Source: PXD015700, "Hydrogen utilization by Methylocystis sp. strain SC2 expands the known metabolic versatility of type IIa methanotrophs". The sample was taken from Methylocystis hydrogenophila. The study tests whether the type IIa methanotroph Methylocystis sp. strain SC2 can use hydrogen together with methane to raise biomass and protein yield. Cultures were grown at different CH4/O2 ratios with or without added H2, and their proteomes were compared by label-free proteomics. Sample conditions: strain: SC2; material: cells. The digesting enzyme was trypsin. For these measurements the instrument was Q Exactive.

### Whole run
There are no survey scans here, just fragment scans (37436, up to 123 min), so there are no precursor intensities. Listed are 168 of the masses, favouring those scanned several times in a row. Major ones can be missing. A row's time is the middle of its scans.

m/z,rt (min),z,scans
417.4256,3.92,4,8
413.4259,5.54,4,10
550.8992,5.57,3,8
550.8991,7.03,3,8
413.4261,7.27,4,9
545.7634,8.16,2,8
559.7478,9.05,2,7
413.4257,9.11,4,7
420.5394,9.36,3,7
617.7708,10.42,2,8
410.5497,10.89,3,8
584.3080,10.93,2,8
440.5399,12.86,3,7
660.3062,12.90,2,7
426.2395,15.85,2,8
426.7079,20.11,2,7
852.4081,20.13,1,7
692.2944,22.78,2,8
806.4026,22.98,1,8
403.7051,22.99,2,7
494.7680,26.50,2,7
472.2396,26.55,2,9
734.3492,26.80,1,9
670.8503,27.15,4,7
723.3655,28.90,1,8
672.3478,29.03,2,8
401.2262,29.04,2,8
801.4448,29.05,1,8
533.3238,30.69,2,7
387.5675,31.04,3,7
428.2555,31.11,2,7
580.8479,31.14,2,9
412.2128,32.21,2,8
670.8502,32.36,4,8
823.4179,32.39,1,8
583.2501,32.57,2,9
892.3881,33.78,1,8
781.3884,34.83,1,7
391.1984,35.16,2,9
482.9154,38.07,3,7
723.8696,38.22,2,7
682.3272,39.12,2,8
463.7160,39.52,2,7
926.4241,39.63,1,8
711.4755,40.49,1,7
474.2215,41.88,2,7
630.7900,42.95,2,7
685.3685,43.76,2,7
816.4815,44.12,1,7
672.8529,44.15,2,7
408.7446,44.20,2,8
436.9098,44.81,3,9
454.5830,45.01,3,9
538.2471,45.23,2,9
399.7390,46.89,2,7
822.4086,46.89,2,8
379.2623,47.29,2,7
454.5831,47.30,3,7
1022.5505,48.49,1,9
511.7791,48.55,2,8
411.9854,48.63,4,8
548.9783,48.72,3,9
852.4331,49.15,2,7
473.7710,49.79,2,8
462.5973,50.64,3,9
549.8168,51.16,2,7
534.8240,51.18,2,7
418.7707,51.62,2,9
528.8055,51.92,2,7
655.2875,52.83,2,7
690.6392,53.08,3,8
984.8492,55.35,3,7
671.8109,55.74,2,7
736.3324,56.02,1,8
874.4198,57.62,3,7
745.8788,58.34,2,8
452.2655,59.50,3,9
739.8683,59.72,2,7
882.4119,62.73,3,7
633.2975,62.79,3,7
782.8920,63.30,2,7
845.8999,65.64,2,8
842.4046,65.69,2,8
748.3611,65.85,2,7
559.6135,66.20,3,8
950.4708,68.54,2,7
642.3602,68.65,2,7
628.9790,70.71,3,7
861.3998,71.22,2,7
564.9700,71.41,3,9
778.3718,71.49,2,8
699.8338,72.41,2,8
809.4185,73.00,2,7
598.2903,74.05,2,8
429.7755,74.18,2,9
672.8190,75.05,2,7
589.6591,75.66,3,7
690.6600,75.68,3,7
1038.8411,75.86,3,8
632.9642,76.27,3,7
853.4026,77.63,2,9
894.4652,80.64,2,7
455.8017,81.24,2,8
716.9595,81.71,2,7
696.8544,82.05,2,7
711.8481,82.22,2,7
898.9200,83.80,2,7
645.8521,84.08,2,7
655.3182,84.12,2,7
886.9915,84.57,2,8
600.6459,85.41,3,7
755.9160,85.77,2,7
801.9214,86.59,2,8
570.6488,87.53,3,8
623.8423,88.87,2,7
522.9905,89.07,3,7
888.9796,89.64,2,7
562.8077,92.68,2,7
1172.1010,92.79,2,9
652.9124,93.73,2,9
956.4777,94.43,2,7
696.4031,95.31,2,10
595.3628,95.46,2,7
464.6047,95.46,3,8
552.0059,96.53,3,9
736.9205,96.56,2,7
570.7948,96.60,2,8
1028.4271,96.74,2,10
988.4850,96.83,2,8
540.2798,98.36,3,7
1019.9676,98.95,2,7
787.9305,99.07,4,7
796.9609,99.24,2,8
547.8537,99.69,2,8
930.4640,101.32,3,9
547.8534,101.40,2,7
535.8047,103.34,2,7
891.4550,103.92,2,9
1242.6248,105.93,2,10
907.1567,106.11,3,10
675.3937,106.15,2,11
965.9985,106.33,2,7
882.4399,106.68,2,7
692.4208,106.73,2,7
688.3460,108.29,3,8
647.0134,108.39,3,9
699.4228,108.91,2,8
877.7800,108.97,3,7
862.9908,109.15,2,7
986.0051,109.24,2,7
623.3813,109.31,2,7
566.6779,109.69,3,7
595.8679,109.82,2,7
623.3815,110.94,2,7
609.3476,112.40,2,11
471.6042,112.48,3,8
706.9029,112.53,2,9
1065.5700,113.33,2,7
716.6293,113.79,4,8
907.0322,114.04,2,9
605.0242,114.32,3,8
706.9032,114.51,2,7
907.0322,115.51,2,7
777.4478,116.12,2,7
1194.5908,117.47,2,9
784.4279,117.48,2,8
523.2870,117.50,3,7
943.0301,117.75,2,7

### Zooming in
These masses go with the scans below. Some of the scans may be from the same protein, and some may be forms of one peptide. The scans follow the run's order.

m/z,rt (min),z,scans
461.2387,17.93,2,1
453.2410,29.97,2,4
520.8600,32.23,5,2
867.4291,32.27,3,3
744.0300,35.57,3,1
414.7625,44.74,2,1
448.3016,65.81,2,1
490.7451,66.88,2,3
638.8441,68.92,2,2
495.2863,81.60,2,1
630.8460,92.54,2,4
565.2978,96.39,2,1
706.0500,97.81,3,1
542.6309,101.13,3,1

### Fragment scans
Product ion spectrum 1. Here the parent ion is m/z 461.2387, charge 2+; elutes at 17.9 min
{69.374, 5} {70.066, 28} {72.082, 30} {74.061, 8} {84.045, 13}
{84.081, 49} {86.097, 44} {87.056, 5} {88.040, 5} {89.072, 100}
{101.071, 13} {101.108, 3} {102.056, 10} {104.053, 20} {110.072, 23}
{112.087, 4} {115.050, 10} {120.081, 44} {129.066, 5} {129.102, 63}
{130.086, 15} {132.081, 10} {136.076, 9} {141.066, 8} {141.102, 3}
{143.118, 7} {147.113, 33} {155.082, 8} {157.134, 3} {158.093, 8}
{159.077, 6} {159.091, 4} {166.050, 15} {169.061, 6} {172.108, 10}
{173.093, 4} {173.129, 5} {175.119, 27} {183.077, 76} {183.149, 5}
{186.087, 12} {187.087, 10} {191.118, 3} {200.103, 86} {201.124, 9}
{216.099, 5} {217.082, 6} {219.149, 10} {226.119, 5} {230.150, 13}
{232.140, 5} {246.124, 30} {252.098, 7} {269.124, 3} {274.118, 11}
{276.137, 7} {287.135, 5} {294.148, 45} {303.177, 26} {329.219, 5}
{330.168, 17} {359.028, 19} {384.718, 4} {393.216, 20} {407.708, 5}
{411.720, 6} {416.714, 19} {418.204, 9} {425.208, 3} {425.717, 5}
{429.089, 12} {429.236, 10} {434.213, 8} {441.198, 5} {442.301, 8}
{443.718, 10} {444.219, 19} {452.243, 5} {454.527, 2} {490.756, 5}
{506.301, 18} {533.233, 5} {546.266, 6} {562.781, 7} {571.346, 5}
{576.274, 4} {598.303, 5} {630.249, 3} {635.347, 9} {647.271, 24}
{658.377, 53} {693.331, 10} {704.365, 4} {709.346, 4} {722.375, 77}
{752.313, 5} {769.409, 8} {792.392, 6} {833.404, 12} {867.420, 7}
Fragment ions: 72.082 [imm. V]; 84.045 [imm. E-H2O]; 84.081 [imm. K-NH3]; 86.097 [imm. L/I]; 101.071 [imm. Q]; 101.108 [imm. K]; 102.056 [imm. E]; 104.053 [imm. M]; 129.102 [y1-H2O]; 130.086 [y1-NH3]; 147.113 [y1]; 172.108 [a2]; 183.077 [b2-NH3]; 200.103 [b2]; 230.150 [y2-CH4SO]; 269.124 [b3-H2O]; 276.137 [y2-H2O]; 287.135 [b3]; 294.148 [y2]; 329.219 [y3-CH4SO]; 330.168 [int. SEL]; 393.216 [y3]; 416.714 [y7-H2O++]; 425.717 [y7++]; 429.236 [int. SELV]; 442.301 [y4-CH4SO]; 506.301 [y4]; 571.346 [y5-CH4SO]; 635.347 [y5]; 658.377 [y6-CH4SO]; 704.365 [y6-H2O]; 722.375 [y6]; 833.404 [y7-NH3]
Ranking:
1. AQSELVM[+15.9949]K (confidence 99%)
Protein: Parvulin-like PPIase (F7D13_04555, A0ABX6EHL8, Methylocystis rosea)

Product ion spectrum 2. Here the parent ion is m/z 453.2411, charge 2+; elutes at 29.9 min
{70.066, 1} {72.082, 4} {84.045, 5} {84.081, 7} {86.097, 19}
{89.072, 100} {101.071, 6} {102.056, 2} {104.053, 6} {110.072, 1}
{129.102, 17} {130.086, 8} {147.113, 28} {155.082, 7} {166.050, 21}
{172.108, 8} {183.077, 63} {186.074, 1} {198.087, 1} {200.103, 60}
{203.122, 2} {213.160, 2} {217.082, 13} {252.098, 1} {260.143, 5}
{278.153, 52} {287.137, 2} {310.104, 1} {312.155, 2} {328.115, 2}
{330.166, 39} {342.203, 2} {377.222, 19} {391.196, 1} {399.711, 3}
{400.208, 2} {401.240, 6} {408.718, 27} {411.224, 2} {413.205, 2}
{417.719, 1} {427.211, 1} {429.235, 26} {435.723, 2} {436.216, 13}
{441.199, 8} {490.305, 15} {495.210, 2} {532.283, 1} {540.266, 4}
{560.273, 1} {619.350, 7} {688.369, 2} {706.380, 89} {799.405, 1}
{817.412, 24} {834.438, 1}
Against scan 1, this peptide measures about 16.00 Da lighter. Shared peaks include that scan's b2, b3 and y1. Moved by the same mass: scan 1's y2 to 278.153, y3 to 377.222, y4 to 490.305, y5 to 619.350, y6 to 706.380.
Fragment ions: 72.082 [imm. V]; 84.045 [imm. E-H2O]; 84.081 [imm. K-NH3]; 86.097 [imm. L/I]; 101.071 [imm. Q]; 102.056 [imm. E]; 104.053 [imm. M]; 129.102 [y1-H2O]; 130.086 [y1-NH3]; 147.113 [y1]; 172.108 [a2]; 183.077 [b2-NH3]; 200.103 [b2]; 213.160 [int. LV]; 217.082 [int. SE]; 260.143 [y2-H2O]; 278.153 [y2]; 287.137 [b3]; 312.155 [int. SEL-H2O]; 330.166 [int. SEL]; 342.203 [int. ELV]; 377.222 [y3]; 408.718 [y7-H2O++]; 417.719 [y7++]; 429.235 [int. SELV]; 490.305 [y4]; 619.350 [y5]; 688.369 [y6-H2O]; 706.380 [y6]; 817.412 [y7-NH3]; 834.438 [y7]
Ranking:
1. AQSELVMK (confidence 99%)
Protein: Parvulin-like PPIase (F7D13_04555, A0ABX6EHL8, Methylocystis rosea)

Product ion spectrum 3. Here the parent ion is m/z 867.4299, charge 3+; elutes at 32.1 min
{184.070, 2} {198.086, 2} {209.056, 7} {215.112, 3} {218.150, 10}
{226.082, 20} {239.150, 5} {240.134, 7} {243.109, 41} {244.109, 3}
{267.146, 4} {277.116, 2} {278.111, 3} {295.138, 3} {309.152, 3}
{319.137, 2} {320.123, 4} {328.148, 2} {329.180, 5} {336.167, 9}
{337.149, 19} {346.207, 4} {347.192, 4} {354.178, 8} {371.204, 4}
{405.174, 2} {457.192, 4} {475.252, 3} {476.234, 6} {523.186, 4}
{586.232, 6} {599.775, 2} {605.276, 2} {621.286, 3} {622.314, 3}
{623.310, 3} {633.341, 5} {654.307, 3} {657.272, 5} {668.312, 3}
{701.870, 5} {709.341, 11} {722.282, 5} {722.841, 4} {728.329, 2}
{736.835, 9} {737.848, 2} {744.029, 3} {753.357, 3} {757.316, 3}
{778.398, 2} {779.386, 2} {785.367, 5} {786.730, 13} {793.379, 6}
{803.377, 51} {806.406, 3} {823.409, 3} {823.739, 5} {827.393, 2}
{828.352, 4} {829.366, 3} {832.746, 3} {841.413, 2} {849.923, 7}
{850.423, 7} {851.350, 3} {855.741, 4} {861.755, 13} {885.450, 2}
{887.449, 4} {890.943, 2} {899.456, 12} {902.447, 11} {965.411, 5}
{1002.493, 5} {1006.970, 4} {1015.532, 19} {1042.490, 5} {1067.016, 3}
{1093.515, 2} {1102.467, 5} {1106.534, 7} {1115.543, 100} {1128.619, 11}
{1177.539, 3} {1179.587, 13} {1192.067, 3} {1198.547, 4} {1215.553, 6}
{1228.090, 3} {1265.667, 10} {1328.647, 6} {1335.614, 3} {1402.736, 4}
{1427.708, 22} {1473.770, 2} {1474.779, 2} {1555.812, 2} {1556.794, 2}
Fragment ions: 215.112 [a2]; 218.150 [y2]; 226.082 [b2-NH3]; 243.109 [b2]; 328.148 [int. PET]; 329.180 [y3-H2O]; 347.192 [y3]; 354.178 [b3-NH3]; 371.204 [b3]; 457.192 [int. PETE]; 476.234 [y4]; 586.232 [int. PTEEE]; 599.775 [b10++]; 605.276 [y5]; 633.341 [y11++]; 657.272 [int. PTEEEA]; 668.312 [b11++]; 701.870 [y12++]; 728.329 [b12-NH3++]; 736.835 [b12++]; 744.029 [y19+++]; 757.316 [int. PETEYH]; 785.367 [y7-H2O]; 786.730 [y20+++]; 793.379 [b13++]; 803.377 [y7]; 827.393 [b7]; 841.413 [b14-NH3++]; 849.923 [b14++]; 850.423 [b14++ 13C]; 861.755 [parent-NH3+++]; 887.449 [y15++]; 890.943 [b15-NH3++]; 899.456 [b15++]; 902.447 [y8]; 1002.493 [y17++]; 1015.532 [y9]; 1067.016 [y18++]; 1106.534 [y19-H2O++]; 1115.543 [y19++]; 1128.619 [y10]; 1179.587 [y20++]; 1192.067 [b20++]; 1198.547 [b10]; 1265.667 [y11]; 1335.614 [b11]; 1402.736 [y12]; 1473.770 [y13]; 1474.779 [y13 13C]
Ranking:
1. NQKPETEYHAHHILVPTEEEAK (confidence 99%)
Protein: Parvulin-like PPIase (F7D13_04555, A0ABX6EHL8, Methylocystis rosea)

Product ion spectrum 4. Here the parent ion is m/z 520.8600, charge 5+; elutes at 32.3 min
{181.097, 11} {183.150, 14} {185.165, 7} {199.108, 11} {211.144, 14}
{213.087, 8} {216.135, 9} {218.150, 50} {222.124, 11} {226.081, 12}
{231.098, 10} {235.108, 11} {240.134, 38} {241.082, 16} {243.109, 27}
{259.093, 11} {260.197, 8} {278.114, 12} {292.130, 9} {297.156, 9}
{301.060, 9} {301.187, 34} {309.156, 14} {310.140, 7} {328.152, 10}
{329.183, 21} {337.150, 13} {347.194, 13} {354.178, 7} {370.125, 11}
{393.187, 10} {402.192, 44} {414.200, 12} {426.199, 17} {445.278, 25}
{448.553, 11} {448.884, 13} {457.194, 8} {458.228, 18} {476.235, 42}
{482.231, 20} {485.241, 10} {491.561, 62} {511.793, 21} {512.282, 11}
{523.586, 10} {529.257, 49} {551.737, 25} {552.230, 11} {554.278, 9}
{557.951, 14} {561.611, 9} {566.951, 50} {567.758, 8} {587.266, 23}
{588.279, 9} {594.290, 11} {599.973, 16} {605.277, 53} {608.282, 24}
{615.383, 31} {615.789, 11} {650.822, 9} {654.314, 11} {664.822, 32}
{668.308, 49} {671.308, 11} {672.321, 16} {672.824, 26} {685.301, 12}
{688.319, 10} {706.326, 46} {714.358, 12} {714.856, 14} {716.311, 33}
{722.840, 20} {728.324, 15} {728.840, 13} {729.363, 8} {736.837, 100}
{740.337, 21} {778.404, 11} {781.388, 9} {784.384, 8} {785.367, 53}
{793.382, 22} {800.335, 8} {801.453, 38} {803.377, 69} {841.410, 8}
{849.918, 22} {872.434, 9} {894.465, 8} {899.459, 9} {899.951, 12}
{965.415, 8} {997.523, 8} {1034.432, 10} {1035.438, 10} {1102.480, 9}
Same neutral mass as scan 3, in a different charge state and at about the same time. The peaks in common include that scan's b13++, b14++, b15++, y2, y3, y4, y5 and y7.
Fragment ions: 181.097 [int. PT-H2O]; 199.108 [int. PT]; 213.087 [int. ET-H2O]; 218.150 [y2]; 226.081 [b2-NH3]; 231.098 [int. ET]; 241.082 [int. EE-H2O]; 243.109 [b2]; 259.093 [int. EE]; 310.140 [int. PET-H2O]; 328.152 [int. PET]; 329.183 [y3-H2O]; 347.194 [y3]; 354.178 [b3-NH3]; 393.187 [y7-H2O++]; 402.192 [y7++]; 414.200 [b7++]; 457.194 [int. PETE]; 458.228 [y4-H2O]; 476.235 [y4]; 491.561 [b12+++]; 529.257 [b13+++]; 566.951 [b14+++]; 587.266 [y5-H2O]; 599.973 [b15+++]; 605.277 [y5]; 650.822 [parent++++]; 668.308 [b11++]; 688.319 [y6-H2O]; 706.326 [y6]; 728.324 [b12-NH3++]; 736.837 [b12++]; 785.367 [y7-H2O]; 793.382 [b13++]; 803.377 [y7]; 841.410 [b14-NH3++]; 849.918 [b14++]; 899.459 [b15++]; 997.523 [y9-H2O]
Ranking:
1. NQKPETEYHAHHILVPTEEEAK (confidence 99%)
Protein: Parvulin-like PPIase (F7D13_04555, A0ABX6EHL8, Methylocystis rosea)

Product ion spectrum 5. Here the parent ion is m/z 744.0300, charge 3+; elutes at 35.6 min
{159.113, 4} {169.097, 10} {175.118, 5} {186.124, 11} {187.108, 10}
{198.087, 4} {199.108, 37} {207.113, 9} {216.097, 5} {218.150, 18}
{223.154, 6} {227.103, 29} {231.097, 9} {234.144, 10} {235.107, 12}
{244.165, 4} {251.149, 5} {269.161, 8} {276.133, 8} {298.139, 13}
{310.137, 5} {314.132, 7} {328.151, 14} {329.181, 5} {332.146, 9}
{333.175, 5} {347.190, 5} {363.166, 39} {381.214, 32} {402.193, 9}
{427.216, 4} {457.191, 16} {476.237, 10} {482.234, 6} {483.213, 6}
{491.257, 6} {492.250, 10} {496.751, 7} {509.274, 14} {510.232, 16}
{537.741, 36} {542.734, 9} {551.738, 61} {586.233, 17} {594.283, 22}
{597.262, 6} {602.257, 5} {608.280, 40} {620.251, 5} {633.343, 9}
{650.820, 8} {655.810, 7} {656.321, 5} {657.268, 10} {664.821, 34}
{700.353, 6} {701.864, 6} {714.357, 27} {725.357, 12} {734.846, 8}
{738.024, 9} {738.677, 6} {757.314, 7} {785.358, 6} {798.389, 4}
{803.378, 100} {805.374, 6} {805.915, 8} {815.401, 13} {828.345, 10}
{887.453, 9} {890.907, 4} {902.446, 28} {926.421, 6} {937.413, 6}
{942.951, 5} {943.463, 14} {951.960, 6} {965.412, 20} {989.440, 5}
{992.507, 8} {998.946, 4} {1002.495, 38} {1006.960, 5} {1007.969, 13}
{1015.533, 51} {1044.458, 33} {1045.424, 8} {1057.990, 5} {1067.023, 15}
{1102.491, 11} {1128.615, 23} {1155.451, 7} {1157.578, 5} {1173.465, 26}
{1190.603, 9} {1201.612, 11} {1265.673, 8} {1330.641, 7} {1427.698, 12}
Against scan 4, the neutral mass is about 370.20 Da lighter. Shared peaks include that scan's y2, y3, y4, y7 and y7++. Shifted by that mass, divided by the ion's charge: scan 4's b11++ to 483.213 (b8++ here), b12++ to 551.738 (b9++ here), b13++ to 608.280 (b10++ here), b14++ to 664.821 (b11++ here), b15++ to 714.357 (b12++ here).
Fragment ions: 199.108 [a2]; 218.150 [y2]; 223.154 [int. HI-CO]; 227.103 [b2]; 231.097 [int. ET]; 251.149 [int. HI]; 310.137 [b3-H2O]; 328.151 [b3]; 329.181 [y3-H2O]; 347.190 [y3]; 402.193 [y7++]; 427.216 [int. VPTE]; 457.191 [b4]; 476.237 [y4]; 483.213 [b8++]; 542.734 [b9-H2O++]; 551.738 [b9++]; 586.233 [int. PTEEE]; 602.257 [b5-H2O]; 608.280 [b10++]; 620.251 [b5]; 633.343 [y11++]; 655.810 [b11-H2O++]; 657.268 [int. PTEEEA]; 664.821 [b11++]; 701.864 [y12++]; 714.357 [b12++]; 738.024 [parent-H2O+++]; 757.314 [b6]; 785.358 [y7-H2O]; 803.378 [y7]; 805.915 [y14++]; 828.345 [b7]; 887.453 [y15++]; 902.446 [y8]; 937.413 [a8]; 942.951 [y16-H2O++]; 943.463 [y16-NH3++]; 951.960 [y16++]; 965.412 [b8]; 1002.495 [y17++]; 1006.960 [b17++]; 1015.533 [y9]; 1057.990 [y18-H2O++]; 1067.023 [y18++]; 1128.615 [y10]; 1265.673 [y11]; 1427.698 [b12]
Ranking:
1. PETEYHAHHILVPTEEEAK (confidence 99%)
Protein: Parvulin-like PPIase (F7D13_04555, A0ABX6EHL8, Methylocystis rosea)

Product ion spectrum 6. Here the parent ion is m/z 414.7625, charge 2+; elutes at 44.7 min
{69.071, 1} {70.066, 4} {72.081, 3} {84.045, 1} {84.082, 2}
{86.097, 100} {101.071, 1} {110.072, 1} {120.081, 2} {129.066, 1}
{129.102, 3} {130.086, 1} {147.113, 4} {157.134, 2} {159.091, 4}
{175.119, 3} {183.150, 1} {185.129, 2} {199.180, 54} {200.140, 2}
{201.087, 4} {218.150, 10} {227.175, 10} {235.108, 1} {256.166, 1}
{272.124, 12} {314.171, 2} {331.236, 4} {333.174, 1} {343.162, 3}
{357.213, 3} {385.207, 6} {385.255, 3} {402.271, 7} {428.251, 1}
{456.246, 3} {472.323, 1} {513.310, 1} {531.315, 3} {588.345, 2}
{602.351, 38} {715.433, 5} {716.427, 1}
Fragment ions: 84.045 [imm. E-H2O]; 84.082 [imm. K-NH3]; 86.097 [imm. L/I]; 129.102 [y1-H2O]; 130.086 [y1-NH3]; 147.113 [y1]; 157.134 [int. IA-CO]; 185.129 [int. IA]; 199.180 [a2]; 200.140 [y2-H2O]; 201.087 [int. AE]; 218.150 [y2]; 227.175 [b2]; 256.166 [int. ALA]; 272.124 [int. AEA]; 314.171 [int. IAE]; 331.236 [y3]; 385.207 [int. IAEA]; 402.271 [y4]; 531.315 [y5]; 602.351 [y6]; 715.433 [y7]
Ranking:
1. LIAEALAK (confidence 99%)
Protein: 1-acyl-sn-glycerol-3-phosphate acyltransferase (EHO51_06380, A0A3G8M377, Methylocystis rosea)

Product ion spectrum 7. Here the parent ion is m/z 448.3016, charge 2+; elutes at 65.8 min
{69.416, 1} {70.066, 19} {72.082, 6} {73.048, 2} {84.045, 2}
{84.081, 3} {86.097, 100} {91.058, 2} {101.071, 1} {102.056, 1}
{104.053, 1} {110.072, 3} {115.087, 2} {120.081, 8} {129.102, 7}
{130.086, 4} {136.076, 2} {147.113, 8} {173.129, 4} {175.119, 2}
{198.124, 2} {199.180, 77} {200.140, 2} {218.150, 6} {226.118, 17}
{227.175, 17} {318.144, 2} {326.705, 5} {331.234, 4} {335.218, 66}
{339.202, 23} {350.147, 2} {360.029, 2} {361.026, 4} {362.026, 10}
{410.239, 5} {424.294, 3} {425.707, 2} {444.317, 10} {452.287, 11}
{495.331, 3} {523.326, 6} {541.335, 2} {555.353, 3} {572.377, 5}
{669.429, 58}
Fragment ions: 70.066 [imm. P]; 84.045 [imm. Q-NH3]; 84.081 [imm. K-NH3]; 86.097 [imm. L/I]; 101.071 [imm. Q]; 129.102 [y1-H2O]; 130.086 [y1-NH3]; 147.113 [y1]; 198.124 [int. PQ-CO]; 199.180 [a2]; 200.140 [y2-H2O]; 218.150 [y2]; 226.118 [int. PQ]; 227.175 [b2]; 326.705 [y6-NH3++]; 331.234 [y3]; 335.218 [y6++]; 339.202 [int. LPQ]; 424.294 [a4]; 444.317 [y4]; 452.287 [b4]; 523.326 [int. PQLIA]; 555.353 [y5-NH3]; 572.377 [y5]; 669.429 [y6]
Ranking:
1. LLPQLIAK (confidence 99%)
Protein: 1-acyl-sn-glycerol-3-phosphate acyltransferase (EHO51_06380, A0A3G8M377, Methylocystis rosea)

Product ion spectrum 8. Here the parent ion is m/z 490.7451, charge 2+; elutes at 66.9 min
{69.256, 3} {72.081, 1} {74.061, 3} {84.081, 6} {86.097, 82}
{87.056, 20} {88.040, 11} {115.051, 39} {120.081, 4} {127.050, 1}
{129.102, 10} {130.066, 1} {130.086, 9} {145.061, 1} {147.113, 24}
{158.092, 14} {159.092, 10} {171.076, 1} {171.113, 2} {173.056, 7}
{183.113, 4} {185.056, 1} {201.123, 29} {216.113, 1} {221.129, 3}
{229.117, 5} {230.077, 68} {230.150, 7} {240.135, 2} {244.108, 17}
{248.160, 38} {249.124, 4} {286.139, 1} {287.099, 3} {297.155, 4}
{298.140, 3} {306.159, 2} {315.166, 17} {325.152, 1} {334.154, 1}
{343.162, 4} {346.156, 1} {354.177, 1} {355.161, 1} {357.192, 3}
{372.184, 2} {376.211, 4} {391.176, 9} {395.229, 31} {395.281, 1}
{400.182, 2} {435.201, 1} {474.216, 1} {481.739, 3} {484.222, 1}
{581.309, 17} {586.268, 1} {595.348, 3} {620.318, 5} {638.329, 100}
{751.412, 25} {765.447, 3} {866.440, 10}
Fragment ions: 74.061 [imm. T]; 84.081 [imm. K-NH3]; 86.097 [imm. L/I]; 87.056 [a2]; 88.040 [imm. D]; 115.051 [b2]; 120.081 [imm. F]; 129.102 [y1-H2O]; 130.086 [y1-NH3]; 145.061 [int. GD-CO]; 147.113 [y1]; 159.092 [imm. W]; 171.113 [int. LG]; 173.056 [int. GD]; 201.123 [int. DL-CO]; 216.113 [int. GW-CO]; 221.129 [int. FT-CO]; 229.117 [int. DL]; 230.077 [b3]; 230.150 [y2-H2O]; 244.108 [int. GW]; 248.160 [y2]; 249.124 [int. FT]; 286.139 [int. GDL]; 306.159 [int. WF-CO]; 315.166 [a4]; 325.152 [b4-H2O]; 334.154 [int. WF]; 343.162 [b4]; 357.192 [int. LGW]; 376.211 [y6++]; 391.176 [int. GWF]; 395.229 [y3]; 400.182 [b5]; 435.201 [int. WFT]; 481.739 [parent-H2O++]; 581.309 [y4]; 620.318 [y5-H2O]; 638.329 [y5]; 751.412 [y6]; 866.440 [y7]
Ranking:
1. GGDLGWFTK (confidence 99%)
Protein: Parvulin-like PPIase (F7D13_04555, A0ABX6EHL8, Methylocystis rosea)

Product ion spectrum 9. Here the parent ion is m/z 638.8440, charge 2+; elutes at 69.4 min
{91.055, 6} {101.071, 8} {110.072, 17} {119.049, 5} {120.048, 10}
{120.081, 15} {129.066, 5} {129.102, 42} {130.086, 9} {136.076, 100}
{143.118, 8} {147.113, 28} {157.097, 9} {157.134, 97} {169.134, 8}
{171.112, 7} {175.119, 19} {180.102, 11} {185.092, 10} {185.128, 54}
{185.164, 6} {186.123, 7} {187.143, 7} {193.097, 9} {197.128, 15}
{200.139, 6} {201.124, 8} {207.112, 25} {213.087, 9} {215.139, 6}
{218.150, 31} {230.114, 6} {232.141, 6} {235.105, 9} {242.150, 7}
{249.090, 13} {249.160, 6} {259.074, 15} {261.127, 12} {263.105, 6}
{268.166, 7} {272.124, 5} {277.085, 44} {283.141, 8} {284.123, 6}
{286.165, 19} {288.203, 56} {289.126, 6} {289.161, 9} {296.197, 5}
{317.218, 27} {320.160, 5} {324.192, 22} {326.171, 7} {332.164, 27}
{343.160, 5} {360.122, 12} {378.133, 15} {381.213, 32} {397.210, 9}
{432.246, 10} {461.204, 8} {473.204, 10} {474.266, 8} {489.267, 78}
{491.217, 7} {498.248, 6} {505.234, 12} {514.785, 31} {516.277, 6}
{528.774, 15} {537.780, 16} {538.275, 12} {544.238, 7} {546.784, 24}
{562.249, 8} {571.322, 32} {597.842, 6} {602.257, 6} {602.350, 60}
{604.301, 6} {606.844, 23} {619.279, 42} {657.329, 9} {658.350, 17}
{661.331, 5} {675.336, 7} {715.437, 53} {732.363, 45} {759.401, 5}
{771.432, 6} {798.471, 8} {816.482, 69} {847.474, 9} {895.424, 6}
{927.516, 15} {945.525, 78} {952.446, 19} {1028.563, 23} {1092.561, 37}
Fragment ions: 129.102 [y1-H2O]; 130.086 [y1-NH3]; 143.118 [int. LG-CO]; 147.113 [y1]; 157.134 [a2]; 171.112 [int. LG]; 185.128 [b2]; 187.143 [int. TL-CO]; 197.128 [int. TL-H2O]; 200.139 [y2-H2O]; 201.124 [y2-NH3]; 215.139 [int. TL]; 218.150 [y2]; 249.090 [int. M[+15.9949]E-CO]; 259.074 [int. M[+15.9949]E-H2O]; 261.127 [int. LM[+15.9949]]; 268.166 [b3-CH4SO]; 272.124 [int. GDV]; 277.085 [int. M[+15.9949]E]; 317.218 [y3]; 332.164 [b3]; 343.160 [int. GDVA]; 360.122 [int. M[+15.9949]ET-H2O]; 378.133 [int. M[+15.9949]ET]; 397.210 [b4-CH4SO]; 432.246 [y4]; 461.204 [b4]; 489.267 [y5]; 491.217 [int. LM[+15.9949]ET]; 514.785 [y10-CH4SO++]; 537.780 [y10-H2O++]; 538.275 [y10-NH3++]; 544.238 [b5-H2O]; 546.784 [y10++]; 562.249 [b5]; 602.350 [y6]; 606.844 [parent-CH4SO++]; 657.329 [b6-H2O]; 675.336 [b6]; 715.437 [y7]; 798.471 [y8-H2O]; 816.482 [y8]; 927.516 [y9-H2O]; 945.525 [y9]; 1028.563 [y10-CH4SO]; 1092.561 [y10]
Ranking:
1. ALM[+15.9949]ETLLGDVAK (confidence 99%)
Protein: Parvulin-like PPIase (F7D13_04555, A0ABX6EHL8, Methylocystis rosea)
Another precursor seems to contribute: YADGKPVEATQIVLSHQHVDETLSPADIR (5+, m/z 638.73): 175.119 [y1]; 288.203 [y2]; 474.266 [y4]; 571.322 [y5]; 658.350 [y6]; 771.432 [y7]

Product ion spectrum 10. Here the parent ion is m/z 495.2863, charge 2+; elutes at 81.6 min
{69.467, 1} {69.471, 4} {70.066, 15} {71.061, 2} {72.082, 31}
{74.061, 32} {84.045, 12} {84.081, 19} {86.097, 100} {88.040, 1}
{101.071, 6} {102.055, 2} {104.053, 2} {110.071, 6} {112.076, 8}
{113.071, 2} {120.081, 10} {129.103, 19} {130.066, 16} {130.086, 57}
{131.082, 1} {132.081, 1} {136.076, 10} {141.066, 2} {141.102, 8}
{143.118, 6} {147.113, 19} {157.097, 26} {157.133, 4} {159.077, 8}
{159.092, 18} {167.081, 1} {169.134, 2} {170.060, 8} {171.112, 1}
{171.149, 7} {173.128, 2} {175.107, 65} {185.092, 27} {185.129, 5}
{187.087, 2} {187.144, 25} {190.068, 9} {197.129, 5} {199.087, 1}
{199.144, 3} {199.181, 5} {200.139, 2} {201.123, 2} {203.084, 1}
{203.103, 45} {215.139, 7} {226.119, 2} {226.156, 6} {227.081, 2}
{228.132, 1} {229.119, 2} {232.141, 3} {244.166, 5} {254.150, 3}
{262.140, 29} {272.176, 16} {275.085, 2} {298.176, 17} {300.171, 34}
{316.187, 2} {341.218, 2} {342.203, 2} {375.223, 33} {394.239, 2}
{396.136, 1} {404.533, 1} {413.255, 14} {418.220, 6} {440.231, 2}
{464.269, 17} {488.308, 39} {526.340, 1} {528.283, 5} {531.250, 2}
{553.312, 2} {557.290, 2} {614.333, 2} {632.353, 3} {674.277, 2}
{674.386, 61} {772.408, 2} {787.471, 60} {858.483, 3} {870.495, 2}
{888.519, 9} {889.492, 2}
Fragment ions: 74.061 [a1]; 84.081 [imm. K-NH3]; 86.097 [imm. L/I]; 88.040 [imm. D]; 129.103 [y1-H2O]; 130.086 [y1-NH3]; 147.113 [y1]; 159.092 [imm. W]; 175.107 [a2]; 185.092 [b2-H2O]; 187.144 [int. TL-CO]; 197.129 [int. TL-H2O]; 201.123 [int. LD-CO]; 203.103 [b2]; 215.139 [int. TL]; 229.119 [int. LD]; 262.140 [y2]; 272.176 [int. LW-CO]; 298.176 [b3-H2O]; 300.171 [int. LW]; 316.187 [b3]; 342.203 [int. LLD]; 375.223 [y3]; 394.239 [y6++]; 413.255 [int. LWL]; 488.308 [y4]; 526.340 [int. LWLL]; 528.283 [int. WLLD]; 674.386 [y5]; 787.471 [y6]; 888.519 [y7]
Ranking:
1. TTLWLLDK (confidence 99%)
Protein: 1-acyl-sn-glycerol-3-phosphate acyltransferase (EHO51_06380, A0A3G8M377, Methylocystis rosea)

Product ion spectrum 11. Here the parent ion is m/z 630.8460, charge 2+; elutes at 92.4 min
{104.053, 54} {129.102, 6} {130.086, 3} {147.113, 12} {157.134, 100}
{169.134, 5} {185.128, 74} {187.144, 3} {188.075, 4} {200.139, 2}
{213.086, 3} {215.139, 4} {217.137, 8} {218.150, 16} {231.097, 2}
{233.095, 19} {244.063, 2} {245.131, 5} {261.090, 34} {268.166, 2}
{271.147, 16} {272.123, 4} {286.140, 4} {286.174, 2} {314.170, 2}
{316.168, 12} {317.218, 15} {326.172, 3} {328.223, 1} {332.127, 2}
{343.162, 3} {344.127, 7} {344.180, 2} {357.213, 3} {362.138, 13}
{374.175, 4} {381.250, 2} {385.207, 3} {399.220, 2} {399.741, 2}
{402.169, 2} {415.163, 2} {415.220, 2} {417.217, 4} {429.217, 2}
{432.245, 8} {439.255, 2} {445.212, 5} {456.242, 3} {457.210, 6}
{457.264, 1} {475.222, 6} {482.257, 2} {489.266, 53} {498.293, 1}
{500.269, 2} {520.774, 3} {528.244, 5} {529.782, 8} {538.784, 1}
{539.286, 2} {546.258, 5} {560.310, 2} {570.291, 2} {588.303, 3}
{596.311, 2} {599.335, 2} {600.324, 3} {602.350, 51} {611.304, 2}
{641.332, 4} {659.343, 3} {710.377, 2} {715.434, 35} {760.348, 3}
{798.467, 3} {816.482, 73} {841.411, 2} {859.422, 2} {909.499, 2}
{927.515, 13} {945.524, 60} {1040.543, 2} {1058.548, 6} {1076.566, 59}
Compared with scan 9, this peptide measures about 16.00 Da lighter. The peaks in common include scan 9's y2, y3, y4, y5, y6, y7, y8 and y9. Moved by the same mass: scan 9's b3 to 316.168, b4 to 445.212, b5 to 546.258, b6 to 659.343, y10 to 1076.566.
Fragment ions: 104.053 [imm. M]; 129.102 [y1-H2O]; 130.086 [y1-NH3]; 147.113 [y1]; 157.134 [a2]; 185.128 [b2]; 187.144 [int. TL-CO]; 200.139 [y2-H2O]; 213.086 [int. ET-H2O]; 215.139 [int. TL]; 217.137 [int. LM-CO]; 218.150 [y2]; 231.097 [int. ET]; 233.095 [int. ME-CO]; 245.131 [int. LM]; 261.090 [int. ME]; 272.123 [int. GDV]; 286.140 [int. LGD]; 316.168 [b3]; 317.218 [y3]; 326.172 [int. ETL-H2O]; 328.223 [int. TLL]; 343.162 [int. GDVA]; 344.127 [int. MET-H2O]; 344.180 [int. ETL]; 362.138 [int. MET]; 374.175 [int. LME]; 385.207 [int. LGDV]; 399.741 [y8-H2O++]; 415.220 [y4-NH3]; 417.217 [a4]; 432.245 [y4]; 445.212 [b4]; 457.264 [int. ETLL]; 475.222 [int. LMET]; 489.266 [y5]; 528.244 [b5-H2O]; 529.782 [y10-H2O++]; 538.784 [y10++]; 546.258 [b5]; 602.350 [y6]; 641.332 [b6-H2O]; 659.343 [b6]; 715.434 [y7]; 798.467 [y8-H2O]; 816.482 [y8]; 927.515 [y9-H2O]; 945.524 [y9]; 1058.548 [y10-H2O]; 1076.566 [y10]
Ranking:
1. ALMETLLGDVAK (confidence 99%)
Protein: Parvulin-like PPIase (F7D13_04555, A0ABX6EHL8, Methylocystis rosea)

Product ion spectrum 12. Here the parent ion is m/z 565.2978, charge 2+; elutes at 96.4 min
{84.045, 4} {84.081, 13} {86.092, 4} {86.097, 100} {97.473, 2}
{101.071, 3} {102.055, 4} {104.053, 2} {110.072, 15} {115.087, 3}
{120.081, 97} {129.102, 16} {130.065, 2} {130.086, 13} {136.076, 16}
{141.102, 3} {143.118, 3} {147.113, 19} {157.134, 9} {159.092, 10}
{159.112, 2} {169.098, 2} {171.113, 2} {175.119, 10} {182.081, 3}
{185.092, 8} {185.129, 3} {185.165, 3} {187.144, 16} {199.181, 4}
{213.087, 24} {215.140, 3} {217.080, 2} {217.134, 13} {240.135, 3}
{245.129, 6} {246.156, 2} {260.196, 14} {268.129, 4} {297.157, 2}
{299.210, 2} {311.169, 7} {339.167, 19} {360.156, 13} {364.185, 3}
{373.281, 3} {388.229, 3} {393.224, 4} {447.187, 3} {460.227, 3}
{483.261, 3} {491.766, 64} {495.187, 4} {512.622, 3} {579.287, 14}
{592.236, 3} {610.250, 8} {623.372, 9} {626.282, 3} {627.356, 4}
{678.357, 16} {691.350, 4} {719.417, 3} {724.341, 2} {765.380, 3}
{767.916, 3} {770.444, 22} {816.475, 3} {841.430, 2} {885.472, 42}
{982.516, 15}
Fragment ions: 84.081 [imm. K-NH3]; 86.097 [imm. L/I]; 120.081 [imm. F]; 129.102 [y1-H2O]; 130.086 [y1-NH3]; 136.076 [imm. Y]; 147.113 [y1]; 185.092 [int. PD-CO]; 213.087 [int. PD]; 217.134 [a2]; 245.129 [b2]; 260.196 [y2]; 360.156 [b3]; 364.185 [int. SYI]; 373.281 [y3]; 447.187 [int. PDFS]; 491.766 [y8++]; 610.250 [int. PDFSY]; 623.372 [y5]; 770.444 [y6]; 885.472 [y7]; 982.516 [y8]
Ranking:
1. FPDFSYILK (confidence 99%)
Protein: 1-acyl-sn-glycerol-3-phosphate acyltransferase (EHO51_06380, A0A3G8M377, Methylocystis rosea)

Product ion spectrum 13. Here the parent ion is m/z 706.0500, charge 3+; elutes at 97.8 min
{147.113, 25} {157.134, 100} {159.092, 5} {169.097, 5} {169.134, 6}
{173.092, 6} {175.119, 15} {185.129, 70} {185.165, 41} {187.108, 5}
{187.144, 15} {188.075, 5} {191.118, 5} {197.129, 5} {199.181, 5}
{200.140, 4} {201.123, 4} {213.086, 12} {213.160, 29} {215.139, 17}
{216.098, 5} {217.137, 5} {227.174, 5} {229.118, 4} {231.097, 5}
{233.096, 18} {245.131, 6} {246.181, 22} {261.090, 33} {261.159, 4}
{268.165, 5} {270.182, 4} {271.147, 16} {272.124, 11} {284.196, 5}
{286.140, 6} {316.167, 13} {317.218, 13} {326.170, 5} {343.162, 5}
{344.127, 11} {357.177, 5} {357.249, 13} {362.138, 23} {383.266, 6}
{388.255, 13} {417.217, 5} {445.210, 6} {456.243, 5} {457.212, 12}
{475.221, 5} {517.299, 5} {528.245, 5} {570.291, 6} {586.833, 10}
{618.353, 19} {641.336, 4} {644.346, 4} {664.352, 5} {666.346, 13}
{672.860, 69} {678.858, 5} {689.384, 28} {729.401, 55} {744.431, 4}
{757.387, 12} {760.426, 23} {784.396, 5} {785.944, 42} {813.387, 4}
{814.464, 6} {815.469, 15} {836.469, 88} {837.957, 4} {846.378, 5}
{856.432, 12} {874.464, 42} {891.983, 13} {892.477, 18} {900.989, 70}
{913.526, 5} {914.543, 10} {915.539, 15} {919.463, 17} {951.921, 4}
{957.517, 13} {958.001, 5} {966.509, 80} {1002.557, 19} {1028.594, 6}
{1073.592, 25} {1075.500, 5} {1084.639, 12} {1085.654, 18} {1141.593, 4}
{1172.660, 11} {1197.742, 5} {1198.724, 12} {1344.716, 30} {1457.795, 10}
Compared with scan 11, the neutral mass is about 855.45 Da heavier. Recurring here: scan 11's b2, b3, b4 and y1. Moved by the same mass, divided by the ion's charge: scan 11's y2 to 1073.592 (y11 here), y3 to 1172.660 (y12 here), y5 to 1344.716 (y14 here), y6 to 1457.795 (y15 here), y10++ to 966.509 (y19++ here).
Fragment ions: 147.113 [y1]; 157.134 [a2]; 173.092 [int. AT]; 185.129 [b2]; 187.144 [int. TL-CO]; 197.129 [int. TL-H2O]; 199.181 [int. LL-CO]; 200.140 [int. AK]; 213.086 [int. ET-H2O]; 215.139 [int. TL]; 217.137 [int. LM-CO]; 227.174 [int. LL]; 231.097 [int. ET]; 233.096 [int. ME-CO]; 245.131 [int. LM]; 246.181 [y2]; 261.090 [int. ME]; 272.124 [int. GDV]; 284.196 [int. LLG]; 286.140 [int. LGD]; 316.167 [b3]; 317.218 [y3]; 343.162 [int. GDVA]; 344.127 [int. MET-H2O]; 362.138 [int. MET]; 388.255 [y4]; 417.217 [a4]; 445.210 [b4]; 475.221 [int. LMET]; 517.299 [y5]; 528.245 [b5-H2O]; 586.833 [y12++]; 641.336 [b6-H2O]; 644.346 [y13++]; 664.352 [y14-NH3++]; 672.860 [y14++]; 678.858 [b13++]; 689.384 [y7]; 729.401 [y15++]; 760.426 [y8]; 785.944 [y16++]; 836.469 [y17++]; 856.432 [b17-NH3++]; 874.464 [y9]; 891.983 [y18-H2O++]; 892.477 [y18-NH3++]; 900.989 [y18++]; 958.001 [y19-NH3++]; 966.509 [y19++]; 1002.557 [y10]; 1073.592 [y11]; 1172.660 [y12]; 1344.716 [y14]; 1457.795 [y15]
Ranking:
1. ALMETLLGDVAKNAATEAAVK (confidence 99%)
Protein: Parvulin-like PPIase (F7D13_04555, A0ABX6EHL8, Methylocystis rosea)

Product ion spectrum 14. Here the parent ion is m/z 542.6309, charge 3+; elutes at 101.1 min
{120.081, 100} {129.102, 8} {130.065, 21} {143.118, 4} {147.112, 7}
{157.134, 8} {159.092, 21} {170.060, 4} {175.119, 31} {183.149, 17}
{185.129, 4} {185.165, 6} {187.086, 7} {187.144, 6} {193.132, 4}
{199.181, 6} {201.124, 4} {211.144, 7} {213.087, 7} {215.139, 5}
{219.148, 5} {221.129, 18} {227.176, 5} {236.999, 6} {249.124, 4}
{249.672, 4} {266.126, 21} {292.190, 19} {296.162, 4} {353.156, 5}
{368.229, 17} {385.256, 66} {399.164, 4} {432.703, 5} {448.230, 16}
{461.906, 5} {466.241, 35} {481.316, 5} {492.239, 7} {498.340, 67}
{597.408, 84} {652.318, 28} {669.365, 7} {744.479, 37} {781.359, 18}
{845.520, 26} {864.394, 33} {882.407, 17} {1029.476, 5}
Fragment ions: 120.081 [imm. F]; 159.092 [imm. W]; 175.119 [y1]; 183.149 [int. LP-CO]; 193.132 [y3++]; 201.124 [int. SI]; 211.144 [int. LP]; 221.129 [int. TF-CO]; 249.124 [int. TF]; 249.672 [y4++]; 266.126 [b2]; 353.156 [b3]; 368.229 [y3-NH3]; 385.256 [y3]; 432.703 [b7-H2O++]; 448.230 [b4-H2O]; 466.241 [b4]; 481.316 [y4-NH3]; 498.340 [y4]; 597.408 [y5]; 652.318 [b5]; 744.479 [y6]; 781.359 [b6]; 845.520 [y7]; 864.394 [b7-H2O]; 882.407 [b7]; 1029.476 [b8]
Ranking:
1. HQSIWETFVLPIR (confidence 99%)
Protein: 1-acyl-sn-glycerol-3-phosphate acyltransferase (EHO51_06380, A0A3G8M377, Methylocystis rosea)

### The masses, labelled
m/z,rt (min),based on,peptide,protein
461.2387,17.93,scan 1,AQSELVM[+15.9949]K,Parvulin-like PPIase (A0ABX6EHL8)
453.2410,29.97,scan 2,AQSELVMK,Parvulin-like PPIase (A0ABX6EHL8)
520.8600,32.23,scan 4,NQKPETEYHAHHILVPTEEEAK,Parvulin-like PPIase (A0ABX6EHL8)
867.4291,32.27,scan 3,NQKPETEYHAHHILVPTEEEAK,Parvulin-like PPIase (A0ABX6EHL8)
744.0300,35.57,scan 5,PETEYHAHHILVPTEEEAK,Parvulin-like PPIase (A0ABX6EHL8)
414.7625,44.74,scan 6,LIAEALAK,1-acyl-sn-glycerol-3-phosphate acyltransferase (A0A3G8M377)
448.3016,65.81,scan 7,LLPQLIAK,1-acyl-sn-glycerol-3-phosphate acyltransferase (A0A3G8M377)
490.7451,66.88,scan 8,GGDLGWFTK,Parvulin-like PPIase (A0ABX6EHL8)
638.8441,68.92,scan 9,ALM[+15.9949]ETLLGDVAK,Parvulin-like PPIase (A0ABX6EHL8)
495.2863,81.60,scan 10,TTLWLLDK,1-acyl-sn-glycerol-3-phosphate acyltransferase (A0A3G8M377)
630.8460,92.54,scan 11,ALMETLLGDVAK,Parvulin-like PPIase (A0ABX6EHL8)
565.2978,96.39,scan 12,FPDFSYILK,1-acyl-sn-glycerol-3-phosphate acyltransferase (A0A3G8M377)
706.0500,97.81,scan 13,ALMETLLGDVAKNAATEAAVK,Parvulin-like PPIase (A0ABX6EHL8)
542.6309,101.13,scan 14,HQSIWETFVLPIR,1-acyl-sn-glycerol-3-phosphate acyltransferase (A0A3G8M377)

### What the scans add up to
- Scans 1, 2, 3, 4, 5, 8, 9, 11 and 13: 6 peptides of Parvulin-like PPIase (F7D13_04555, A0ABX6EHL8, Methylocystis rosea). These scans cover residues 113-133, 142-163, 190-198 and 258-265 of its 300 residues.
- Scans 6, 7, 10, 12 and 14: 5 peptides of 1-acyl-sn-glycerol-3-phosphate acyltransferase (EHO51_06380, A0A3G8M377, Methylocystis rosea). These scans cover residues 45-52, 77-98, 127-134 and 232-239 of its 262 residues.